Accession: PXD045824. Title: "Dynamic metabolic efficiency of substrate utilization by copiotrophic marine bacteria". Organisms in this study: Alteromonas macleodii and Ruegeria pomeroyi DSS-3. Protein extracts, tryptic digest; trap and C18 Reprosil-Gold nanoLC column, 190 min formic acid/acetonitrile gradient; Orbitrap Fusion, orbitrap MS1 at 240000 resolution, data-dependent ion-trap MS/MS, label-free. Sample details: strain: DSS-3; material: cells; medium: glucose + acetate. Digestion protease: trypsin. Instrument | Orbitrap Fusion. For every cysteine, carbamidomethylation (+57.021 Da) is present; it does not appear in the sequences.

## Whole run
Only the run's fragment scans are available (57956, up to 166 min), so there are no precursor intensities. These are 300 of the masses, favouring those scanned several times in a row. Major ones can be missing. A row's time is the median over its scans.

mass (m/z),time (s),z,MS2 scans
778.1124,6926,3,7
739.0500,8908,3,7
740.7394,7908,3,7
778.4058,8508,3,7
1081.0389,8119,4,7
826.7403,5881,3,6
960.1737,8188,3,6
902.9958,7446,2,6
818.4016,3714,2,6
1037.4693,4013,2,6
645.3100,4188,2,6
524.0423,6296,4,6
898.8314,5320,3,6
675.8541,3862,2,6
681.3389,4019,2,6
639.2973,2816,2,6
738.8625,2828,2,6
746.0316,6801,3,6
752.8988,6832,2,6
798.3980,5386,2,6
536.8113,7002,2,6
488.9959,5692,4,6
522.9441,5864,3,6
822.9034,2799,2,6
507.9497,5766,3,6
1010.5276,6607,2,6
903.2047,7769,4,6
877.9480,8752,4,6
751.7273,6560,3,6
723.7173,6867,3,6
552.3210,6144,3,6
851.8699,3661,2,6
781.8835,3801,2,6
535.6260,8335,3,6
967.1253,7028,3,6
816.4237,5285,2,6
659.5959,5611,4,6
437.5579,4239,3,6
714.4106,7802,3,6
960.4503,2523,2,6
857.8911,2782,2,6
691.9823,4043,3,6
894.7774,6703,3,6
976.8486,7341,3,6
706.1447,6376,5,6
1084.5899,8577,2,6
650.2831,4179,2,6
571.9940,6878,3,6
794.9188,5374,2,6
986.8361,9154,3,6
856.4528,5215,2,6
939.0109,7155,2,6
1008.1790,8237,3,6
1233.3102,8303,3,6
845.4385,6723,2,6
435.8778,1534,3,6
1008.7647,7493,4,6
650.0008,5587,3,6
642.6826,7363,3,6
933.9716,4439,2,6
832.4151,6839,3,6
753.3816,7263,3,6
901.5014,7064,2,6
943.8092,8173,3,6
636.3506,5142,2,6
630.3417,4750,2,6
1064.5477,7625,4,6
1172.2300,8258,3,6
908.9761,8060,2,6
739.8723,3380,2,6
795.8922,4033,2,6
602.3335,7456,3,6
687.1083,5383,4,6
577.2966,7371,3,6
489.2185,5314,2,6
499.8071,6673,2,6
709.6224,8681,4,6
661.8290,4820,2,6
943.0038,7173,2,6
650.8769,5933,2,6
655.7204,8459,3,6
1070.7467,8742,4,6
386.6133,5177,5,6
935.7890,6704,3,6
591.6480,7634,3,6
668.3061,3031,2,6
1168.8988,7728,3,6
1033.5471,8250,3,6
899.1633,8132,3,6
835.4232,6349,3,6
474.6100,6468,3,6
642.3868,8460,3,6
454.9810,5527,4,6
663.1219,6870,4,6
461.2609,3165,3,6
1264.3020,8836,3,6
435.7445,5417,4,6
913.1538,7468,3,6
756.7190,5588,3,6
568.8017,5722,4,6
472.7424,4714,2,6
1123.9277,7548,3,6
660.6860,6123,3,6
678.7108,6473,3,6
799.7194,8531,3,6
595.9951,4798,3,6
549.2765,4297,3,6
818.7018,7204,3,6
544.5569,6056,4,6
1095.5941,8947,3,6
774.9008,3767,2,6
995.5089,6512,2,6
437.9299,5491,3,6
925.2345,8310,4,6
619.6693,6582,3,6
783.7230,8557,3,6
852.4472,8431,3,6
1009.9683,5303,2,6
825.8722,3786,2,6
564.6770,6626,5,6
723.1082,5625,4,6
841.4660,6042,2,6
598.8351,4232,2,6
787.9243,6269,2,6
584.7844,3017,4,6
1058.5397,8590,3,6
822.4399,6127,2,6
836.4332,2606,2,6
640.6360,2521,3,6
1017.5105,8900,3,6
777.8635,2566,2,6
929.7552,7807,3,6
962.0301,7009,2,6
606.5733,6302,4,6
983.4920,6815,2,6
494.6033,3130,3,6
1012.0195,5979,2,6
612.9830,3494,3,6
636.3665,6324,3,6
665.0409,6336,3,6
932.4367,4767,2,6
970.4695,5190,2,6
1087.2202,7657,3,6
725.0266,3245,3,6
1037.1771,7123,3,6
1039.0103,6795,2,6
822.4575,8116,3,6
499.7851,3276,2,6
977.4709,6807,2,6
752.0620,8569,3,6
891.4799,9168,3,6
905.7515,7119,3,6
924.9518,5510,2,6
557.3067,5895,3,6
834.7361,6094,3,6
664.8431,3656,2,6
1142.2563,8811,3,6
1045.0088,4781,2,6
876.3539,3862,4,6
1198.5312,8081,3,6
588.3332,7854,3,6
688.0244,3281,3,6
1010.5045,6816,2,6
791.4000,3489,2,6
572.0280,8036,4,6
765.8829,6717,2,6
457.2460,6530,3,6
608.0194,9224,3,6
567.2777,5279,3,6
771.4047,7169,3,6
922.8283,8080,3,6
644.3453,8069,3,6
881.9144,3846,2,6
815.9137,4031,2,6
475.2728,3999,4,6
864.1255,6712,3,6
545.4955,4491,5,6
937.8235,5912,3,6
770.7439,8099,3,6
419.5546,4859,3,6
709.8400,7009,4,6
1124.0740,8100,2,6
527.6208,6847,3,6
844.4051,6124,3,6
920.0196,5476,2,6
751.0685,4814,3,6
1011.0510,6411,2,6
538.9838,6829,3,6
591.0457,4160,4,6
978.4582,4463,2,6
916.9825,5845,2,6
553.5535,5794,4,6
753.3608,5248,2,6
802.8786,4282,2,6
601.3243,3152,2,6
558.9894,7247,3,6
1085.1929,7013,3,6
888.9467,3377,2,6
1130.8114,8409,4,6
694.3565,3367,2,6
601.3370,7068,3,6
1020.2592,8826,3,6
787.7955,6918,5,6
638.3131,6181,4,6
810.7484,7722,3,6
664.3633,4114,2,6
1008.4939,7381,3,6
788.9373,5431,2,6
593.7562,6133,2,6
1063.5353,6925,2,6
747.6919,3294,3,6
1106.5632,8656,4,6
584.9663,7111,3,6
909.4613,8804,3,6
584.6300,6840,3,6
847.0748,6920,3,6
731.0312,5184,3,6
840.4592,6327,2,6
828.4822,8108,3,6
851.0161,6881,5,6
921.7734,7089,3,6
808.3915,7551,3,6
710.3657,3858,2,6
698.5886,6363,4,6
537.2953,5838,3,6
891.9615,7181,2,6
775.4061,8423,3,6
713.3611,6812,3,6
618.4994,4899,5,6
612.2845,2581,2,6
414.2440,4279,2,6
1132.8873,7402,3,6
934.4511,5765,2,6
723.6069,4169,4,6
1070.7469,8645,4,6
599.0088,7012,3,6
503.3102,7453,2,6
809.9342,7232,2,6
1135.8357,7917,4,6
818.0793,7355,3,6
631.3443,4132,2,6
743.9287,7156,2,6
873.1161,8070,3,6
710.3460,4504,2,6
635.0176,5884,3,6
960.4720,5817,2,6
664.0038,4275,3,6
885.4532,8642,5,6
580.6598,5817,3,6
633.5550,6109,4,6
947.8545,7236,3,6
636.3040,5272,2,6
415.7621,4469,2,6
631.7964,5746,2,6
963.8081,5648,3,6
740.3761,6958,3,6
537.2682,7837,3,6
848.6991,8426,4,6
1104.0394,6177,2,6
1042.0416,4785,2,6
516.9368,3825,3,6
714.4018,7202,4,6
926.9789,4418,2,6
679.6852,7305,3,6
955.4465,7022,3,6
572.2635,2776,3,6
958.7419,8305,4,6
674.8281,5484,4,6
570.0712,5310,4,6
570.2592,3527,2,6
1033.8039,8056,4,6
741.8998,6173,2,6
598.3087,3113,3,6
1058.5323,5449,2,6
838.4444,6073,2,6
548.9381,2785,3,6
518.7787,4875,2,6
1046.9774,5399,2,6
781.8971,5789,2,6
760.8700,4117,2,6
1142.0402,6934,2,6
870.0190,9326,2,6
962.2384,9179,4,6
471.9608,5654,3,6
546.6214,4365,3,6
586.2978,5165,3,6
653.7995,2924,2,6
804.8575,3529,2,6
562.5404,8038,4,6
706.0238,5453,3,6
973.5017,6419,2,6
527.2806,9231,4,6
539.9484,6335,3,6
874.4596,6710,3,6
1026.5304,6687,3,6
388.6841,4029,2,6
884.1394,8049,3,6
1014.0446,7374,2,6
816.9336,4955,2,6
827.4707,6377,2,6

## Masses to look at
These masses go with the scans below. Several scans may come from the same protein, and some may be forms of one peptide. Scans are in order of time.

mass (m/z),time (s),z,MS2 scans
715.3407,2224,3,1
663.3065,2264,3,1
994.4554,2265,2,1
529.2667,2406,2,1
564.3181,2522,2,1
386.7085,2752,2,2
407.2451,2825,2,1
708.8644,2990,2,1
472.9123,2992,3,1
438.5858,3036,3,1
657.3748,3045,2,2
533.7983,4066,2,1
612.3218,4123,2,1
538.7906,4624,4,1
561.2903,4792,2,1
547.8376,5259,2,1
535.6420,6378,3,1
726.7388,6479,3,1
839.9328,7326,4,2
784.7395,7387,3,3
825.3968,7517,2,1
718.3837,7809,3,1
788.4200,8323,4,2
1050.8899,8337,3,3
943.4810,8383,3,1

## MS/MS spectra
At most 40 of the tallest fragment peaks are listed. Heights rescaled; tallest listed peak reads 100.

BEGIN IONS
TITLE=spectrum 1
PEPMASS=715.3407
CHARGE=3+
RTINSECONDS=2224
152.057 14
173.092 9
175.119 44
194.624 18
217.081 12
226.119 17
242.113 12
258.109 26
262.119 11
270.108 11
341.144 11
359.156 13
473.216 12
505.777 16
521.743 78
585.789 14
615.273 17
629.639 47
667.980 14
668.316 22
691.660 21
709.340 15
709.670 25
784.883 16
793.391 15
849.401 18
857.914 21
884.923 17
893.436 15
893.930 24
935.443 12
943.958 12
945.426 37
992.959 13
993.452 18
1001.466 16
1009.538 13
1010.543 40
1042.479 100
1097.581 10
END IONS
Best match: AADTAEEQERQQAQAEGRR
Confidence: very likely
Close rivals: n/a
Protein: DNA ligase (ligA, Q5LST6)
Assigned peaks: 175.119 [y1 +R], 194.624 [y3²⁺ +GR], 793.391 [y13²⁺], 857.914 [y14²⁺ +E], 893.436 [y15²⁺ +A], 943.958 [y16²⁺ +T], 629.639 [y16³⁺], 1001.466 [y17²⁺ +D], 667.980 [y17³⁺], 691.660 [y18³⁺ +A], 258.109 [b3 +AAD], 359.156 [b4 +T], 615.273 [b11²⁺], 784.883 [y13-NH3²⁺], 849.401 [y14-NH3²⁺], 884.923 [y15-NH3²⁺], 935.443 [y16-NH3²⁺], 992.959 [y17-NH3²⁺], 341.144 [b4-H2O], 709.340 [p-H2O³⁺], 709.670 [p-NH3³⁺], 668.316 [y17³⁺ 13C], 893.930 [y15²⁺ 13C], 993.452 [y17-NH3²⁺ 13C]

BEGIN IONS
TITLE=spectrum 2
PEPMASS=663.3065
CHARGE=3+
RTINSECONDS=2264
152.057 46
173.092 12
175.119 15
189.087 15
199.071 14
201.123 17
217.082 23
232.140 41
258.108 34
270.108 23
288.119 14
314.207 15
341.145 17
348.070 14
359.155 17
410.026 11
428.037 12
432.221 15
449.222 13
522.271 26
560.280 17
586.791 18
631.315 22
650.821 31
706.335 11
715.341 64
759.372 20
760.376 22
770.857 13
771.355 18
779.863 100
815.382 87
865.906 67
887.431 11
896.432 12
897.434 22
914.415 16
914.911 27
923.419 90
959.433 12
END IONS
Relative to scan 1, this peptide measures about 156.10 Da lighter. Recurring here: scan 1's b3, b4 and y1. Moved by the same mass, divided by the ion's charge: scan 1's y13²⁺ to 715.341 (y12²⁺ here), y14²⁺ to 779.863 (y13²⁺ here), y15²⁺ to 815.382 (y14²⁺ here), y16²⁺ to 865.906 (y15²⁺ here), y17²⁺ to 923.419 (y16²⁺ here).
Best match: AADTAEEQERQQAQAEGR
Confidence: near certain
Close rivals: n/a
Protein: DNA ligase (ligA, Q5LST6)
Assigned peaks: 175.119 [y1 +R], 232.140 [y2 +G], 432.221 [y4 +AE], 560.280 [y5 +Q], 631.315 [y6 +A], 759.372 [y7 +Q], 887.431 [y8 +Q], 522.271 [y9²⁺ +R], 586.791 [y10²⁺ +E], 650.821 [y11²⁺ +Q], 715.341 [y12²⁺ +E], 779.863 [y13²⁺ +E], 815.382 [y14²⁺ +A], 865.906 [y15²⁺ +T], 923.419 [y16²⁺ +D], 258.108 [b3 +AAD], 359.155 [b4 +T], 706.335 [y12-H2O²⁺], 770.857 [y13-H2O²⁺], 771.355 [y13-NH3²⁺], 914.415 [y16-H2O²⁺], 914.911 [y16-NH3²⁺], 341.145 [b4-H2O], 173.092 [internal-TA], 189.087 [internal-DT-CO], 199.071 [internal-DT-H2O], 217.082 [internal-DT], 270.108 [internal-ADT-H2O], 288.119 [internal-ADT]

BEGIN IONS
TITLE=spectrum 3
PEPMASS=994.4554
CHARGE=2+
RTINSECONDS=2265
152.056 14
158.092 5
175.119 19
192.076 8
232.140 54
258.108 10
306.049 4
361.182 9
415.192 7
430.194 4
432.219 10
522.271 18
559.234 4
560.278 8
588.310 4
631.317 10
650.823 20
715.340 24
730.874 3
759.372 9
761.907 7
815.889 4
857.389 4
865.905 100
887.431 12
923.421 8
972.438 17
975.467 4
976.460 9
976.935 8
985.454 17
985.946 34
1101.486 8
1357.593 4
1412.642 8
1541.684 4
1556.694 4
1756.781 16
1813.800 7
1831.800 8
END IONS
Same neutral mass as scan 2, at another charge and at about the same time. Recurring here: that scan's y6, y7, y8, y9²⁺, y11²⁺, y12²⁺, y15²⁺ and y16²⁺.
Best match: AADTAEEQERQQAQAEGR
Confidence: near certain
Close rivals: n/a
Protein: DNA ligase (ligA, Q5LST6)
Assigned peaks: 175.119 [y1 +R], 232.140 [y2 +G], 361.182 [y3 +E], 432.219 [y4 +A], 560.278 [y5 +Q], 631.317 [y6 +A], 759.372 [y7 +Q], 887.431 [y8 +Q], 522.271 [y9²⁺ +R], 650.823 [y11²⁺ +QE], 715.340 [y12²⁺ +E], 865.905 [y15²⁺ +TAE], 923.421 [y16²⁺ +D], 258.108 [b3 +AAD], 430.194 [b5 +TA], 559.234 [b6 +E], 1101.486 [b10], 1357.593 [b12 +QQ], 1556.694 [b14 +AQ], 1756.781 [b16 +AE], 1813.800 [b17 +G], 158.092 [y1-NH3], 415.192 [y4-NH3], 1412.642 [y12-NH3], 1541.684 [y13-NH3], 857.389 [y15-NH3²⁺], 985.454 [p-H2O²⁺], 985.946 [p-NH3²⁺]

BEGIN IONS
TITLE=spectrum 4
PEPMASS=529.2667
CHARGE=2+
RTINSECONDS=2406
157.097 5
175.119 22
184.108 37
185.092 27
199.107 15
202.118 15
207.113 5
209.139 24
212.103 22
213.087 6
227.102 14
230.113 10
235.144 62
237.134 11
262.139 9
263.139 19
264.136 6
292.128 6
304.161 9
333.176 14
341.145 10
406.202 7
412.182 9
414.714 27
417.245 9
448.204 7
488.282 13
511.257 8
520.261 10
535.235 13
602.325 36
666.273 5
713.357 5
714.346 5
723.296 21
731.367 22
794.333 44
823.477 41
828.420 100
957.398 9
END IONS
Best match: QTPENAIER
Confidence: near certain
Close rivals: n/a
Protein: C4-dicarboxylate transport sensor protein DctB (SPO1891, Q5LS77)
Assigned peaks: 175.119 [y1 +R], 304.161 [y2 +E], 417.245 [y3 +I], 488.282 [y4 +A], 602.325 [y5 +N], 731.367 [y6 +E], 828.420 [y7 +P], 414.714 [y7²⁺], 230.113 [b2 +QT], 713.357 [y6-H2O], 714.346 [y6-NH3], 406.202 [y7-NH3²⁺], 212.103 [b2-H2O], 213.087 [b2-NH3], 202.118 [a2], 520.261 [p-H2O²⁺], 199.107 [internal-TP], 227.102 [internal-PE], 341.145 [internal-PEN], 412.182 [internal-PENA]

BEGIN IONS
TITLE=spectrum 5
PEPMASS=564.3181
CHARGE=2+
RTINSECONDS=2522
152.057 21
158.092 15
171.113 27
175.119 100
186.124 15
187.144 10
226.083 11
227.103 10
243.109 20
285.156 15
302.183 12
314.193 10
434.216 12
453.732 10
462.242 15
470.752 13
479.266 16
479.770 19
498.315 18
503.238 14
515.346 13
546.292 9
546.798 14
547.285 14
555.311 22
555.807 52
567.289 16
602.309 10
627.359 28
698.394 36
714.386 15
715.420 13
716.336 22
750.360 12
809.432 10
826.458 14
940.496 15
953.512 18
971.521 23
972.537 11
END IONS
Best match: GLNQAEALRR
Confidence: near certain
Close rivals: n/a
Protein: C4-dicarboxylate transport sensor protein DctB (SPO1891, Q5LS77)
Assigned peaks: 175.119 [y1 +R], 515.346 [y4 +ALR], 715.420 [y6 +AE], 479.266 [y8²⁺ +NQ], 171.113 [b2 +GL], 285.156 [b3 +N], 953.512 [b9], 158.092 [y1-NH3], 314.193 [y2-NH3], 498.315 [y4-NH3], 627.359 [y5-NH3], 698.394 [y6-NH3], 826.458 [y7-NH3], 940.496 [y8-NH3], 470.752 [y8-NH3²⁺], 555.311 [p-H2O²⁺], 555.807 [p-NH3²⁺], 243.109 [internal-NQ], 479.770 [y8²⁺ 13C]

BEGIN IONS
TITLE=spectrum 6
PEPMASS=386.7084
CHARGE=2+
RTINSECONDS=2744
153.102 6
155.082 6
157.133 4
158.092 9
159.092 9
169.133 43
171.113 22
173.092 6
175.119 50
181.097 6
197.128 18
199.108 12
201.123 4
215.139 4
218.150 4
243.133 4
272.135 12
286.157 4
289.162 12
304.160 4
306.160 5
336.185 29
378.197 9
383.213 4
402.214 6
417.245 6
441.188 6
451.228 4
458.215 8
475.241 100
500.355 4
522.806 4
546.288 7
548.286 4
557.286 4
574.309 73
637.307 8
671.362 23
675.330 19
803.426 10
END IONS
Best match: none found

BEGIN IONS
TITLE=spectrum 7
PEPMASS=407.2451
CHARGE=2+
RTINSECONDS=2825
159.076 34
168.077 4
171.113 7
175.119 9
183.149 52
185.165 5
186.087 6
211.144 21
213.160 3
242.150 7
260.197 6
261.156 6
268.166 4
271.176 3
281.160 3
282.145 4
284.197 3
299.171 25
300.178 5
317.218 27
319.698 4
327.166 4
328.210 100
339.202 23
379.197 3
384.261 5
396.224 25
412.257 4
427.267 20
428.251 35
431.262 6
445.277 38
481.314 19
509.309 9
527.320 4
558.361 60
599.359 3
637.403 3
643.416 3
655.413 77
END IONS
Best match: SAPLQGLK
Confidence: near certain
Close rivals: n/a
Protein: CAIB/BAIF family protein (SPO0820, Q5LV82)
Assigned peaks: 260.197 [y2 +LK], 317.218 [y3 +G], 445.277 [y4 +Q], 558.361 [y5 +L], 655.413 [y6 +P], 328.210 [y6²⁺], 159.076 [b2 +SA], 427.267 [y4-H2O], 428.251 [y4-NH3], 319.698 [y6-NH3²⁺], 171.113 [internal-GL], 183.149 [internal-PL-CO], 186.087 [internal-QG], 211.144 [internal-PL], 242.150 [internal-LQ], 299.171 [internal-LQG], 339.202 [internal-PLQ], 396.224 [internal-PLQG], 412.257 [internal-LQGL], 509.309 [internal-PLQGL]

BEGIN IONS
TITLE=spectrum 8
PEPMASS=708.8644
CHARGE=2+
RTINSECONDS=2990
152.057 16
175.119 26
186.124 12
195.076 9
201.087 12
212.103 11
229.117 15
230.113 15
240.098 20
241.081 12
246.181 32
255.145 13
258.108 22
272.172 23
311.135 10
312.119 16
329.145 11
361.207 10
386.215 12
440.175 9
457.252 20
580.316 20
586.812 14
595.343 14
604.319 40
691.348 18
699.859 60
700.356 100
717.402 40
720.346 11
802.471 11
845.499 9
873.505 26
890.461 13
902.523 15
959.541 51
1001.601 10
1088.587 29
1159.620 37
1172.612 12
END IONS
Best match: QEAEGGKLFANPR
Confidence: near certain
Close rivals: n/a
Protein: DNA ligase (ligA, Q5LST6)
Assigned peaks: 175.119 [y1 +R], 272.172 [y2 +P], 386.215 [y3 +N], 457.252 [y4 +A], 604.319 [y5 +F], 717.402 [y6 +L], 845.499 [y7 +K], 902.523 [y8 +G], 959.541 [y9 +G], 1088.587 [y10 +E], 1159.620 [y11 +A], 580.316 [y11²⁺], 258.108 [b2 +QE], 329.145 [b3 +A], 255.145 [y2-NH3], 240.098 [b2-H2O], 241.081 [b2-NH3], 311.135 [b3-H2O], 312.119 [b3-NH3], 440.175 [b4-H2O], 230.113 [a2], 699.859 [p-H2O²⁺], 700.356 [p-NH3²⁺], 186.124 [internal-GK], 201.087 [internal-EA], 212.103 [internal-NP]
Further peaks fit a co-eluting peptide: IDTSKAEALKDVK (2+, m/z 709.40): 229.117 [b2], 246.181 [y2], 361.207 [y3], 802.471 [y7], 873.505 [y8], 1001.601 [y9], 1172.612 [b11]

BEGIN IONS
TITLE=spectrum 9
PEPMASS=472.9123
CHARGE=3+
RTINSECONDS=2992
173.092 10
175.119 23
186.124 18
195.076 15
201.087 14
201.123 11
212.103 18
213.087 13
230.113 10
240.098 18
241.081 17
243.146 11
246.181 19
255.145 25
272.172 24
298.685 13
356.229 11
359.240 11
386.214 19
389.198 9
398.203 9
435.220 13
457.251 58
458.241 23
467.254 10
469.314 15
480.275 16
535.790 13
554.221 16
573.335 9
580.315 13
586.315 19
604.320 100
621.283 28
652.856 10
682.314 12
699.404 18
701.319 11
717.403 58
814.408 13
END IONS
Same neutral mass as scan 8, at another charge and at about the same time. Shared peaks include that scan's y1, y2, y3, y4, y5, y6 and y11²⁺.
Best match: QEAEGGKLFANPR
Confidence: near certain
Close rivals: n/a
Protein: DNA ligase (ligA, Q5LST6)
Assigned peaks: 175.119 [y1 +R], 272.172 [y2 +P], 386.214 [y3 +N], 457.251 [y4 +A], 604.320 [y5 +F], 717.403 [y6 +L], 480.275 [y9²⁺ +GGK], 580.315 [y11²⁺ +AE], 255.145 [y2-NH3], 535.790 [y10-H2O²⁺], 240.098 [b2-H2O], 241.081 [b2-NH3], 554.221 [b6-H2O], 682.314 [b7-H2O], 398.203 [b8-H2O²⁺], 230.113 [a2], 173.092 [internal-EA-CO], 186.124 [internal-GK], 201.087 [internal-EA], 212.103 [internal-NP], 243.146 [internal-GGK], 356.229 [internal-GGKL]

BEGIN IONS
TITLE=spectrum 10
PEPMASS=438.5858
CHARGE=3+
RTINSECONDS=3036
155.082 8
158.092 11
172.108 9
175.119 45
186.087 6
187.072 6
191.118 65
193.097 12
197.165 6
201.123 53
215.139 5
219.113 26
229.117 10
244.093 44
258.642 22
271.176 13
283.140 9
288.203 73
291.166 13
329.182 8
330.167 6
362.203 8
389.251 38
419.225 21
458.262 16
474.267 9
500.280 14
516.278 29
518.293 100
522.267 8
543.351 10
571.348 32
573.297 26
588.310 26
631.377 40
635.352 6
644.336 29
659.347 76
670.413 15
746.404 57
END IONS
Best match: KTDLLVAGPGAGSK
Confidence: near certain
Close rivals: n/a
Protein: DNA ligase (ligA, Q5LST6)
Assigned peaks: 291.166 [y3 +GSK], 362.203 [y4 +A], 419.225 [y5 +G], 516.278 [y6 +P], 258.642 [y6²⁺], 573.297 [y7 +G], 644.336 [y8 +A], 458.262 [b4], 571.348 [b5 +L], 670.413 [b6 +V], 543.351 [a5], 186.087 [internal-GAG], 283.140 [internal-AGPG], 330.167 [internal-TDL]
Further peaks fit a co-eluting peptide: GADIETLR (2+, m/z 437.74): 175.119 [y1], 244.093 [b3], 288.203 [y2], 389.251 [y3], 518.293 [y4], 631.377 [y5], 746.404 [y6]

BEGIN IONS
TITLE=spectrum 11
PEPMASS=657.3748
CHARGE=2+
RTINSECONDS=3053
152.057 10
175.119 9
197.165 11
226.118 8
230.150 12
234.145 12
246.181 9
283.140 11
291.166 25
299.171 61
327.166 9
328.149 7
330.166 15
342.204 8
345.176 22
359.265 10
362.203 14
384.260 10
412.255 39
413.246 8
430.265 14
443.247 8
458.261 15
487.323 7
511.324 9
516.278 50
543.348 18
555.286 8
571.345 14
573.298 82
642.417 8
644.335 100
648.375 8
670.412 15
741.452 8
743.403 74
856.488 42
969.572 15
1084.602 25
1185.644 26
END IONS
The same neutral mass as scan 10, in a different charge state and at about the same time. The peaks in common include scan 10's b4, b5, b6, y3, y4, y6, y7 and y8.
Best match: KTDLLVAGPGAGSK
Confidence: near certain
Close rivals: n/a
Protein: DNA ligase (ligA, Q5LST6)
Assigned peaks: 234.145 [y2 +SK], 291.166 [y3 +G], 362.203 [y4 +A], 516.278 [y6 +PG], 573.298 [y7 +G], 644.335 [y8 +A], 743.403 [y9 +V], 856.488 [y10 +L], 969.572 [y11 +L], 1084.602 [y12 +D], 1185.644 [y13 +T], 230.150 [b2 +KT], 345.176 [b3 +D], 458.261 [b4 +L], 571.345 [b5 +L], 670.412 [b6 +V], 741.452 [b7 +A], 555.286 [y7-H2O], 327.166 [b3-H2O], 328.149 [b3-NH3], 430.265 [a4], 543.348 [a5], 642.417 [a6], 648.375 [p-H2O²⁺], 226.118 [internal-AGP], 283.140 [internal-AGPG], 330.166 [internal-TDL], 342.204 [internal-DLL], 443.247 [internal-TDLL]

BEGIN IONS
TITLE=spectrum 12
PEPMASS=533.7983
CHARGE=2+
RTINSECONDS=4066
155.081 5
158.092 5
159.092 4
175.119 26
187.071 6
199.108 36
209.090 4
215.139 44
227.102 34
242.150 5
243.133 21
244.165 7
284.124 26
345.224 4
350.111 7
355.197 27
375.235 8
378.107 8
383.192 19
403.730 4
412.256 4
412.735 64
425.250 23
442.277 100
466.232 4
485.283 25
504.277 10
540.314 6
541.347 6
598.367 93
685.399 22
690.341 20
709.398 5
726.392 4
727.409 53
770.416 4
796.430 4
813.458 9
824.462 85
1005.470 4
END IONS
Best match: IEPEGVPGLR
Confidence: near certain
Close rivals: n/a
Protein: CAIB/BAIF family protein (SPO0820, Q5LV82)
Assigned peaks: 175.119 [y1 +R], 345.224 [y3 +GL], 442.277 [y4 +P], 541.347 [y5 +V], 598.367 [y6 +G], 727.409 [y7 +E], 824.462 [y8 +P], 412.735 [y8²⁺], 243.133 [b2 +IE], 158.092 [y1-NH3], 425.250 [y4-NH3], 709.398 [y7-H2O], 403.730 [y8-H2O²⁺], 215.139 [a2], 155.081 [internal-PG], 187.071 [internal-EG], 199.108 [internal-EP-CO], 227.102 [internal-EP], 284.124 [internal-PEG], 383.192 [internal-PEGV]

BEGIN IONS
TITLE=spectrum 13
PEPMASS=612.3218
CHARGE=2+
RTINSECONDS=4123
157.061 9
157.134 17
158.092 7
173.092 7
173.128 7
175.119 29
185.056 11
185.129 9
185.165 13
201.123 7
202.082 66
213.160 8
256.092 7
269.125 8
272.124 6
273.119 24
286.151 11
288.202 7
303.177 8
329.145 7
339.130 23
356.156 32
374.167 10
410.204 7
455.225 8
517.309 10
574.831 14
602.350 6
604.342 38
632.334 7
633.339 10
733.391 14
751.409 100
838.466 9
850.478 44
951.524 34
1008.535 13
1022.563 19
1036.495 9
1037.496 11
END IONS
Best match: SNATVFSTIQR
Confidence: near certain
Close rivals: n/a
Protein: C4-dicarboxylate transport sensor protein DctB (SPO1891, Q5LS77)
Assigned peaks: 175.119 [y1 +R], 303.177 [y2 +Q], 517.309 [y4 +TI], 604.342 [y5 +S], 751.409 [y6 +F], 850.478 [y7 +V], 951.524 [y8 +T], 1022.563 [y9 +A], 202.082 [b2 +SN], 273.119 [b3 +A], 374.167 [b4 +T], 158.092 [y1-NH3], 286.151 [y2-NH3], 185.056 [b2-NH3], 256.092 [b3-NH3], 356.156 [b4-H2O], 455.225 [b5-H2O], 173.092 [internal-AT], 173.128 [internal-TV-CO], 201.123 [internal-TV]

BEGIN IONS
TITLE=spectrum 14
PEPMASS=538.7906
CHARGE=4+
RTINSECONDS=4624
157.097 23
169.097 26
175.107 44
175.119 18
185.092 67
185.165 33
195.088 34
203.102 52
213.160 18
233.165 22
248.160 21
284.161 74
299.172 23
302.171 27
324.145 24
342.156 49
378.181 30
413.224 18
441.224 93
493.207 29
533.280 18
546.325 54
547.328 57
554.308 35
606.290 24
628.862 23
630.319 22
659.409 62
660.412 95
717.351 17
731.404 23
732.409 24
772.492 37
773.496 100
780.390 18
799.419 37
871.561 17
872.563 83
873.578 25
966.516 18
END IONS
Best match: HGFVLPEDKRVPAVIDCAK selected as M+1
Confidence: very likely
Close rivals: n/a
Protein: Glutathione S-transferase family protein (SPO3435, Q5LMX7)
Assigned peaks: 378.181 [y3 +CAK], 493.207 [y4 +D], 606.290 [y5 +I], 628.862 [y11²⁺], 799.419 [y14²⁺ +PED], 533.280 [y14³⁺], 195.088 [b2 +HG], 342.156 [b3 +F], 441.224 [b4 +V], 554.308 [b5 +L], 324.145 [b3-H2O]
Further peaks fit a co-eluting peptide: TTVILGQLTK (2+, m/z 537.33): 203.102 [b2], 248.160 [y2], 302.171 [b3], 546.325 [y5], 659.409 [y6], 772.492 [y7], 871.561 [y8]

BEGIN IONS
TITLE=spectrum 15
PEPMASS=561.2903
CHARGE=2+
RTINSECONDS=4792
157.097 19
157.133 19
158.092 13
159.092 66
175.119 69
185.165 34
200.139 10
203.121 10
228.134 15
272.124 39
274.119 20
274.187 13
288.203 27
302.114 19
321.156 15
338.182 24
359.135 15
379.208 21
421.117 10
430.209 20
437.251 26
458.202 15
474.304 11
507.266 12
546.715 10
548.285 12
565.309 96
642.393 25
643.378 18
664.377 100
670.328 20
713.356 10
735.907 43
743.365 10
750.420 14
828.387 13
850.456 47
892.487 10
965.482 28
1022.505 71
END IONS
Best match: VGDWVQVYR
Confidence: near certain
Close rivals: n/a
Protein: DNA ligase (ligA, Q5LST6)
Assigned peaks: 175.119 [y1 +R], 338.182 [y2 +Y], 437.251 [y3 +V], 565.309 [y4 +Q], 664.377 [y5 +V], 850.456 [y6 +W], 965.482 [y7 +D], 1022.505 [y8 +G], 157.097 [b2 +VG], 272.124 [b3 +D], 458.202 [b4 +W], 158.092 [y1-NH3], 321.156 [y2-NH3], 548.285 [y4-NH3], 430.209 [a4], 200.139 [internal-VQ-CO], 228.134 [internal-VQ], 274.119 [internal-DW-CO], 302.114 [internal-DW], 359.135 [internal-GDW], 159.092 [imm(W)]

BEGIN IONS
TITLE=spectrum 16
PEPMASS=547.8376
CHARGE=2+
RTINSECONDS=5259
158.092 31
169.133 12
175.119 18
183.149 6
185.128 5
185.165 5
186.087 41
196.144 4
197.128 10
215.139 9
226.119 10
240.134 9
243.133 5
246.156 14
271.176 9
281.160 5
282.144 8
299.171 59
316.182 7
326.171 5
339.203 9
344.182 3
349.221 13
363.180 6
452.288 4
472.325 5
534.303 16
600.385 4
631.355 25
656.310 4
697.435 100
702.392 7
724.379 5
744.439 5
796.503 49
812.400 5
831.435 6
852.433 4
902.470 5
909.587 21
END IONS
Best match: NAIVPQLLAR
Confidence: near certain
Close rivals: n/a
Protein: C4-dicarboxylate transport sensor protein DctB (SPO1891, Q5LS77)
Assigned peaks: 175.119 [y1 +R], 246.156 [y2 +A], 472.325 [y4 +LL], 600.385 [y5 +Q], 697.435 [y6 +P], 349.221 [y6²⁺], 796.503 [y7 +V], 909.587 [y8 +I], 186.087 [b2 +NA], 299.171 [b3 +I], 281.160 [b3-H2O], 282.144 [b3-NH3], 158.092 [a2], 271.176 [a3], 169.133 [internal-VP-CO], 185.128 [internal-AI], 197.128 [internal-VP], 226.119 [internal-PQ], 339.203 [internal-PQL], 452.288 [internal-PQLL]

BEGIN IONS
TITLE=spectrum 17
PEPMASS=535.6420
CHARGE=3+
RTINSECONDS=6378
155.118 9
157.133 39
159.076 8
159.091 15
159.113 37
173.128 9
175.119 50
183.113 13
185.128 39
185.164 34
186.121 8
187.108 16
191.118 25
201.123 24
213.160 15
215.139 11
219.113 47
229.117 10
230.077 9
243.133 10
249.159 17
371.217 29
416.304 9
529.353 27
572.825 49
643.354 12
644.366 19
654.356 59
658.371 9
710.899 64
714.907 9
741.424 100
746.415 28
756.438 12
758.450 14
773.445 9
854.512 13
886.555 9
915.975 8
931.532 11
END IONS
Best match: LALYSGNLLSELRR
Confidence: very likely
Close rivals: n/a
Protein: C4-dicarboxylate transport sensor protein DctB (SPO1891, Q5LS77)
Assigned peaks: 175.119 [y1 +R], 886.555 [y7], 572.825 [y10²⁺ +SGN], 654.356 [y11²⁺ +Y], 710.899 [y12²⁺ +L], 746.415 [y13²⁺ +A], 185.128 [b2 +LA], 643.354 [y5-NH3], 756.438 [y6-NH3], 157.133 [a2]

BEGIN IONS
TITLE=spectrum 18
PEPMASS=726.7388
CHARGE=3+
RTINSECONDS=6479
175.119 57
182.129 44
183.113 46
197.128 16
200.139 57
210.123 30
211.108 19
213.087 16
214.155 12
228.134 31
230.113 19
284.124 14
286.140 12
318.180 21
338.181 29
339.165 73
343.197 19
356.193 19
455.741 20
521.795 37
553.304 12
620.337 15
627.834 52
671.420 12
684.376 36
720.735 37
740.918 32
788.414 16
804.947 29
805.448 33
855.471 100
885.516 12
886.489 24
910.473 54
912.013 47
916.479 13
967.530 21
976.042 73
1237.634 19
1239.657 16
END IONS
Best match: QVQITQILPDRPVLVMGDR
Confidence: near certain
Close rivals: n/a
Protein: C4-dicarboxylate transport sensor protein DctB (SPO1891, Q5LS77)
Assigned peaks: 175.119 [y1 +R], 886.489 [y8], 521.795 [y9²⁺ +R], 627.834 [y11²⁺ +PD], 684.376 [y12²⁺ +L], 740.918 [y13²⁺ +I], 804.947 [y14²⁺ +Q], 855.471 [y15²⁺ +T], 912.013 [y16²⁺ +I], 976.042 [y17²⁺ +Q], 228.134 [b2 +QV], 356.193 [b3 +Q], 1237.634 [y11-NH3], 967.530 [y17-NH3²⁺], 210.123 [b2-H2O], 211.108 [b2-NH3], 338.181 [b3-H2O], 339.165 [b3-NH3], 200.139 [a2], 720.735 [p-H2O³⁺], 197.128 [internal-PV], 213.087 [internal-PD], 230.113 [internal-TQ], 343.197 [internal-QIT], 805.448 [y14²⁺ 13C]

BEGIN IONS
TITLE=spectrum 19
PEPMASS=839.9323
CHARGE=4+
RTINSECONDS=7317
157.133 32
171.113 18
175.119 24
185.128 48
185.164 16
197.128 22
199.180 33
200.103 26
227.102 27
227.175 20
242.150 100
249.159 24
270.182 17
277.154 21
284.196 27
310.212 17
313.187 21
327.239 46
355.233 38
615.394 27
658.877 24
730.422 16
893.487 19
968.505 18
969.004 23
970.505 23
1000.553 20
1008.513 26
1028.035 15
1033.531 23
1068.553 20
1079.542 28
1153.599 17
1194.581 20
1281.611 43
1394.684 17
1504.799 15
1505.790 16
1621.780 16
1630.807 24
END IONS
Best match: LAGLLAQANLAYHTLDAPEISDADYDALKQR
Confidence: very likely
Close rivals: n/a
Protein: DNA ligase (ligA, Q5LST6)
Assigned peaks: 175.119 [y1 +R], 615.394 [y5], 730.422 [y6 +D], 893.487 [y7 +Y], 1008.513 [y8 +D], 1079.542 [y9 +A], 1194.581 [y10 +D], 1281.611 [y11 +S], 1394.684 [y12 +I], 185.128 [b2 +LA], 242.150 [b3 +G], 355.233 [b4 +L], 157.133 [a2], 327.239 [a4], 171.113 [internal-GL], 199.180 [internal-LL-CO], 200.103 [internal-AQ], 227.102 [internal-PE], 227.175 [internal-LL], 284.196 [internal-GLL], 313.187 [internal-LAQ]

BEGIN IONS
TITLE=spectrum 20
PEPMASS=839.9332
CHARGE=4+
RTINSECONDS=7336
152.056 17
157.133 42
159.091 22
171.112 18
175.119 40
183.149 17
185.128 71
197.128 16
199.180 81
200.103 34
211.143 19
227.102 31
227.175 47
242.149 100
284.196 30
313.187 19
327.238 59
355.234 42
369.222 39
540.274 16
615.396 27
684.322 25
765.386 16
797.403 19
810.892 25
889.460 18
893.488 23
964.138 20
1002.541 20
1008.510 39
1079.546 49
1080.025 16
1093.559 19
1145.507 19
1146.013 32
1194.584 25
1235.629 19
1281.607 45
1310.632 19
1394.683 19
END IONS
The same precursor as scan 19 and at about the same time. The peaks in common include scan 19's y1, y5, y7, y8, y9, y10, y11 and y12.
Best match: LAGLLAQANLAYHTLDAPEISDADYDALKQR
Confidence: very likely
Close rivals: n/a
Protein: DNA ligase (ligA, Q5LST6)
Assigned peaks: 175.119 [y1 +R], 615.396 [y5], 893.488 [y7 +YD], 1008.510 [y8 +D], 1079.546 [y9 +A], 540.274 [y9²⁺], 1194.584 [y10 +D], 1281.607 [y11 +S], 1394.683 [y12 +I], 810.892 [y14²⁺ +PE], 185.128 [b2 +LA], 242.149 [b3 +G], 355.234 [b4 +L], 157.133 [a2], 327.238 [a4], 171.112 [internal-GL], 199.180 [internal-LL-CO], 200.103 [internal-AQ], 227.102 [internal-PE], 227.175 [internal-LL], 284.196 [internal-GLL], 313.187 [internal-LAQ]

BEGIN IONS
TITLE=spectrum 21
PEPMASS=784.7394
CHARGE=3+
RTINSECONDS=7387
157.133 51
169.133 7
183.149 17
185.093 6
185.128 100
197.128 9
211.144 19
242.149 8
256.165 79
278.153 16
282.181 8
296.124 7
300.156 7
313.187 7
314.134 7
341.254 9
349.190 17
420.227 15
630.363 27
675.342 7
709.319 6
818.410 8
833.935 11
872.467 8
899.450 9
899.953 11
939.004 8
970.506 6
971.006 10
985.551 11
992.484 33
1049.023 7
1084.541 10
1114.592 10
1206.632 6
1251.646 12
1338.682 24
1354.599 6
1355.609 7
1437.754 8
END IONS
Best match: LAALGEMSAAVSHELNQPLAAMK
Confidence: near certain
Close rivals: n/a
Protein: C4-dicarboxylate transport sensor protein DctB (SPO1891, Q5LS77)
Assigned peaks: 278.153 [y2 +MK], 349.190 [y3 +A], 420.227 [y4 +A], 630.363 [y6 +PL], 872.467 [y8 +NQ], 985.551 [y9 +L], 1114.592 [y10 +E], 1251.646 [y11 +H], 1338.682 [y12 +S], 1437.754 [y13 +V], 833.935 [y16²⁺ +SAA], 899.450 [y17²⁺ +M], 992.484 [y19²⁺ +GE], 1049.023 [y20²⁺ +L], 1084.541 [y21²⁺ +A], 185.128 [b2 +LA], 256.165 [b3 +A], 157.133 [a2], 183.149 [internal-PL-CO], 211.144 [internal-PL], 242.149 [internal-ALG], 282.181 [internal-PLA], 300.156 [internal-LGE], 313.187 [internal-AALG], 899.953 [y17²⁺ 13C]

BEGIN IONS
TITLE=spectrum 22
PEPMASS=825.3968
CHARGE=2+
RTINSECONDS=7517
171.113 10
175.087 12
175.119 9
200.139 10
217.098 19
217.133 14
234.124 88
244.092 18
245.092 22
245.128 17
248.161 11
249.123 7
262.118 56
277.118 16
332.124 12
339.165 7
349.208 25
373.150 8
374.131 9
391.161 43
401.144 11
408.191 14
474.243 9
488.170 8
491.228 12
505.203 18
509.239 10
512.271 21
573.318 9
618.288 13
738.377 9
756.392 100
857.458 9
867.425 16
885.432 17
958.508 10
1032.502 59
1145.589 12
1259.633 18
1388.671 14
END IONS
Best match: NFENIFEPFYTTK
Confidence: near certain
Close rivals: n/a
Protein: C4-dicarboxylate transport sensor protein DctB (SPO1891, Q5LS77)
Assigned peaks: 248.161 [y2 +TK], 349.208 [y3 +T], 512.271 [y4 +Y], 756.392 [y6 +PF], 885.432 [y7 +E], 1032.502 [y8 +F], 1145.589 [y9 +I], 1259.633 [y10 +N], 1388.671 [y11 +E], 262.118 [b2 +NF], 391.161 [b3 +E], 505.203 [b4 +N], 618.288 [b5 +I], 738.377 [y6-H2O], 867.425 [y7-H2O], 245.092 [b2-NH3], 373.150 [b3-H2O], 374.131 [b3-NH3], 234.124 [a2], 217.133 [internal-PF-CO], 244.092 [internal-EN], 245.128 [internal-PF], 249.123 [internal-FE-CO], 277.118 [internal-FE], 408.191 [internal-PFY], 509.239 [internal-PFYT]

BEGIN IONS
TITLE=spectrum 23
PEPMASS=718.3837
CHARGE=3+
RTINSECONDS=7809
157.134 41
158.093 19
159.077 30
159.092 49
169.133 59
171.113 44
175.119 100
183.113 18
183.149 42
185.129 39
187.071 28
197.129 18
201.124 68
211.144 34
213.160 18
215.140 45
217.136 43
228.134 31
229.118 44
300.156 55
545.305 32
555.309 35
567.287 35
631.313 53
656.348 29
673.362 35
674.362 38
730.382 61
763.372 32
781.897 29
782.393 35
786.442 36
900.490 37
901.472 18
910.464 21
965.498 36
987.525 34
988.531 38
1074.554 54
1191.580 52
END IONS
Best match: QPGDGVGLGLAISSGIVNDLGGR selected as M+1
Confidence: very likely
Close rivals: n/a
Protein: C4-dicarboxylate transport sensor protein DctB (SPO1891, Q5LS77)
Assigned peaks: 175.119 [y1 +R], 631.313 [y6], 730.382 [y7 +V], 900.490 [y9 +GI], 987.525 [y10 +S], 1074.554 [y11 +S], 965.498 [b11], 158.093 [y1-NH3], 763.372 [b9-H2O], 228.134 [internal-GLG], 988.531 [y10 13C]

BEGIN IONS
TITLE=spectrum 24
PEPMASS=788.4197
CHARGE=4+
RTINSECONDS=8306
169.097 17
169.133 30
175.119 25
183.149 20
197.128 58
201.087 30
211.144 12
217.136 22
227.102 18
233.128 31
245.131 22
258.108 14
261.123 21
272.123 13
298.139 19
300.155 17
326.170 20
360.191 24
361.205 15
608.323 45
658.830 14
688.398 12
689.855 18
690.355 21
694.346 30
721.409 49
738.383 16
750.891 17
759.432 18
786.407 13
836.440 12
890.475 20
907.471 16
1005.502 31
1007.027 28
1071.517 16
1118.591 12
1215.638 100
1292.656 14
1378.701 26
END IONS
Best match: ADLLAALEQGGVPGGPINSVAEALADPQIAHR
Confidence: toss-up
Close rivals: n/a
Protein: CAIB/BAIF family protein (SPO0820, Q5LV82), if the peptide is right
Assigned peaks: 175.119 [y1 +R], 721.409 [y6], 361.205 [y6²⁺], 836.440 [y7 +D], 907.471 [y8 +A], 1007.027 [y20²⁺], 300.155 [b3 +ADL]

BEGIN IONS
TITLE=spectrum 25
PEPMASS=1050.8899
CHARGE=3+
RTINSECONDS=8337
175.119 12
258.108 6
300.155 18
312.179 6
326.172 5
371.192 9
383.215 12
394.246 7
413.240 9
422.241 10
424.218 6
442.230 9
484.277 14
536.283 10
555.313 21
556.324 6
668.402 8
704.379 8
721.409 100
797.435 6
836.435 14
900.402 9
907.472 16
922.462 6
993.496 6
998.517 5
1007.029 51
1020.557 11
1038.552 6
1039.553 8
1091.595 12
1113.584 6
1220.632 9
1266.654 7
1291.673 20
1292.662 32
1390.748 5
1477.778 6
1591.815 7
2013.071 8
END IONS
Best match: ADLLAALEQGGVPGGPINSVAEALADPQIAHR
Confidence: near certain
Close rivals: n/a
Protein: CAIB/BAIF family protein (SPO0820, Q5LV82)
Assigned peaks: 175.119 [y1 +R], 312.179 [y2 +H], 383.215 [y3 +A], 721.409 [y6 +PQI], 836.435 [y7 +D], 907.472 [y8 +A], 1020.557 [y9 +L], 1091.595 [y10 +A], 1220.632 [y11 +E], 1291.673 [y12 +A], 1390.748 [y13 +V], 1477.778 [y14 +S], 1591.815 [y15 +N], 1007.029 [y20²⁺], 1113.584 [y23²⁺ +GGV], 300.155 [b3 +ADL], 413.240 [b4 +L], 484.277 [b5 +A], 555.313 [b6 +A], 668.402 [b7 +L], 797.435 [b8 +E], 704.379 [y6-NH3], 998.517 [y20-NH3²⁺], 258.108 [internal-EQ], 371.192 [internal-LEQ], 422.241 [internal-PGGPI], 442.230 [internal-ALEQ], 536.283 [internal-PGGPIN]

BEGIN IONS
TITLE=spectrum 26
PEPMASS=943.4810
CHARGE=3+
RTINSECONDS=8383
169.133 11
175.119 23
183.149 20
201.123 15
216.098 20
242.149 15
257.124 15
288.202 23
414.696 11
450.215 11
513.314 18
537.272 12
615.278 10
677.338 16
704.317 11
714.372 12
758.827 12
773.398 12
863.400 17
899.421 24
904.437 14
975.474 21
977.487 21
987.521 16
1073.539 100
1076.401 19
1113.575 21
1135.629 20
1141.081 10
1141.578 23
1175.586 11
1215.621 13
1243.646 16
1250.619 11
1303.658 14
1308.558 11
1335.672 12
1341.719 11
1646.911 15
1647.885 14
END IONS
Best match: KGQEALSPINMGDALGASLAMMEPQLR
Confidence: very likely
Close rivals: n/a
Protein: C4-dicarboxylate transport sensor protein DctB (SPO1891, Q5LS77)
Assigned peaks: 175.119 [y1 +R], 288.202 [y2 +L], 513.314 [y4 +PQ], 773.398 [y6 +ME], 904.437 [y7 +M], 975.474 [y8 +A], 1175.586 [y10 +SL], 1303.658 [y12 +GA], 714.372 [b7], 216.098 [internal-GAS], 242.149 [internal-ALG]

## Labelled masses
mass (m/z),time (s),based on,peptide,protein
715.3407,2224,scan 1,AADTAEEQERQQAQAEGRR,ligA
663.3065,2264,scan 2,AADTAEEQERQQAQAEGR,ligA
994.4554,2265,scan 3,AADTAEEQERQQAQAEGR,ligA
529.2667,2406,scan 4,QTPENAIER,C4-dicarboxylate transport sensor protein DctB (Q5LS77)
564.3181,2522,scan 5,GLNQAEALRR,C4-dicarboxylate transport sensor protein DctB (Q5LS77)
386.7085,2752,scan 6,unknown,-
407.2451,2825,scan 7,SAPLQGLK,CAIB/BAIF family protein (Q5LV82)
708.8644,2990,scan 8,QEAEGGKLFANPR,ligA
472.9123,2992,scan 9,QEAEGGKLFANPR,ligA
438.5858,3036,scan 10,KTDLLVAGPGAGSK,ligA
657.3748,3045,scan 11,KTDLLVAGPGAGSK,ligA
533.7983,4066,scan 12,IEPEGVPGLR,CAIB/BAIF family protein (Q5LV82)
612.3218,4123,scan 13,SNATVFSTIQR,C4-dicarboxylate transport sensor protein DctB (Q5LS77)
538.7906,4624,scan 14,HGFVLPEDKRVPAVIDCAK selected as M+1,Glutathione S-transferase family protein (Q5LMX7)
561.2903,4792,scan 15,VGDWVQVYR,ligA
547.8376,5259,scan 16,NAIVPQLLAR,C4-dicarboxylate transport sensor protein DctB (Q5LS77)
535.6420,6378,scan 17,LALYSGNLLSELRR,C4-dicarboxylate transport sensor protein DctB (Q5LS77)
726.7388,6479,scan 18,QVQITQILPDRPVLVMGDR,C4-dicarboxylate transport sensor protein DctB (Q5LS77)
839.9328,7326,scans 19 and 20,LAGLLAQANLAYHTLDAPEISDADYDALKQR,ligA
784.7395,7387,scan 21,LAALGEMSAAVSHELNQPLAAMK,C4-dicarboxylate transport sensor protein DctB (Q5LS77)
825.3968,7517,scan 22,NFENIFEPFYTTK,C4-dicarboxylate transport sensor protein DctB (Q5LS77)
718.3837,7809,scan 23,QPGDGVGLGLAISSGIVNDLGGR selected as M+1,C4-dicarboxylate transport sensor protein DctB (Q5LS77)
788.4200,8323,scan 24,ADLLAALEQGGVPGGPINSVAEALADPQIAHR (uncertain),"CAIB/BAIF family protein (Q5LV82), if the peptide is right"
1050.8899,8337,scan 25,ADLLAALEQGGVPGGPINSVAEALADPQIAHR,CAIB/BAIF family protein (Q5LV82)
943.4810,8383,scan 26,KGQEALSPINMGDALGASLAMMEPQLR,C4-dicarboxylate transport sensor protein DctB (Q5LS77)

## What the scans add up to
- Scans 1, 2, 3, 8, 9, 10, 11, 15, 19 and 20: 6 peptides of DNA ligase (ligA, Q5LST6). These scans cover residues 13-43, 190-202, 383-391, 572-590 and 702-715 of its 739 residues.
- Scans 4, 5, 13, 16, 17, 18, 21, 22, 23 and 26: 10 peptides of C4-dicarboxylate transport sensor protein DctB (SPO1891, Q5LS77). These scans cover residues 61-84, 150-160, 222-240, 363-385, 430-456, 459-477 and 526-561 of its 589 residues.
- Scans 7, 12 and 25: 3 peptides of CAIB/BAIF family protein (SPO0820, Q5LV82). These scans cover residues 2-9, 303-334 and 338-347 of its 370 residues. Scan 24 may belong here too.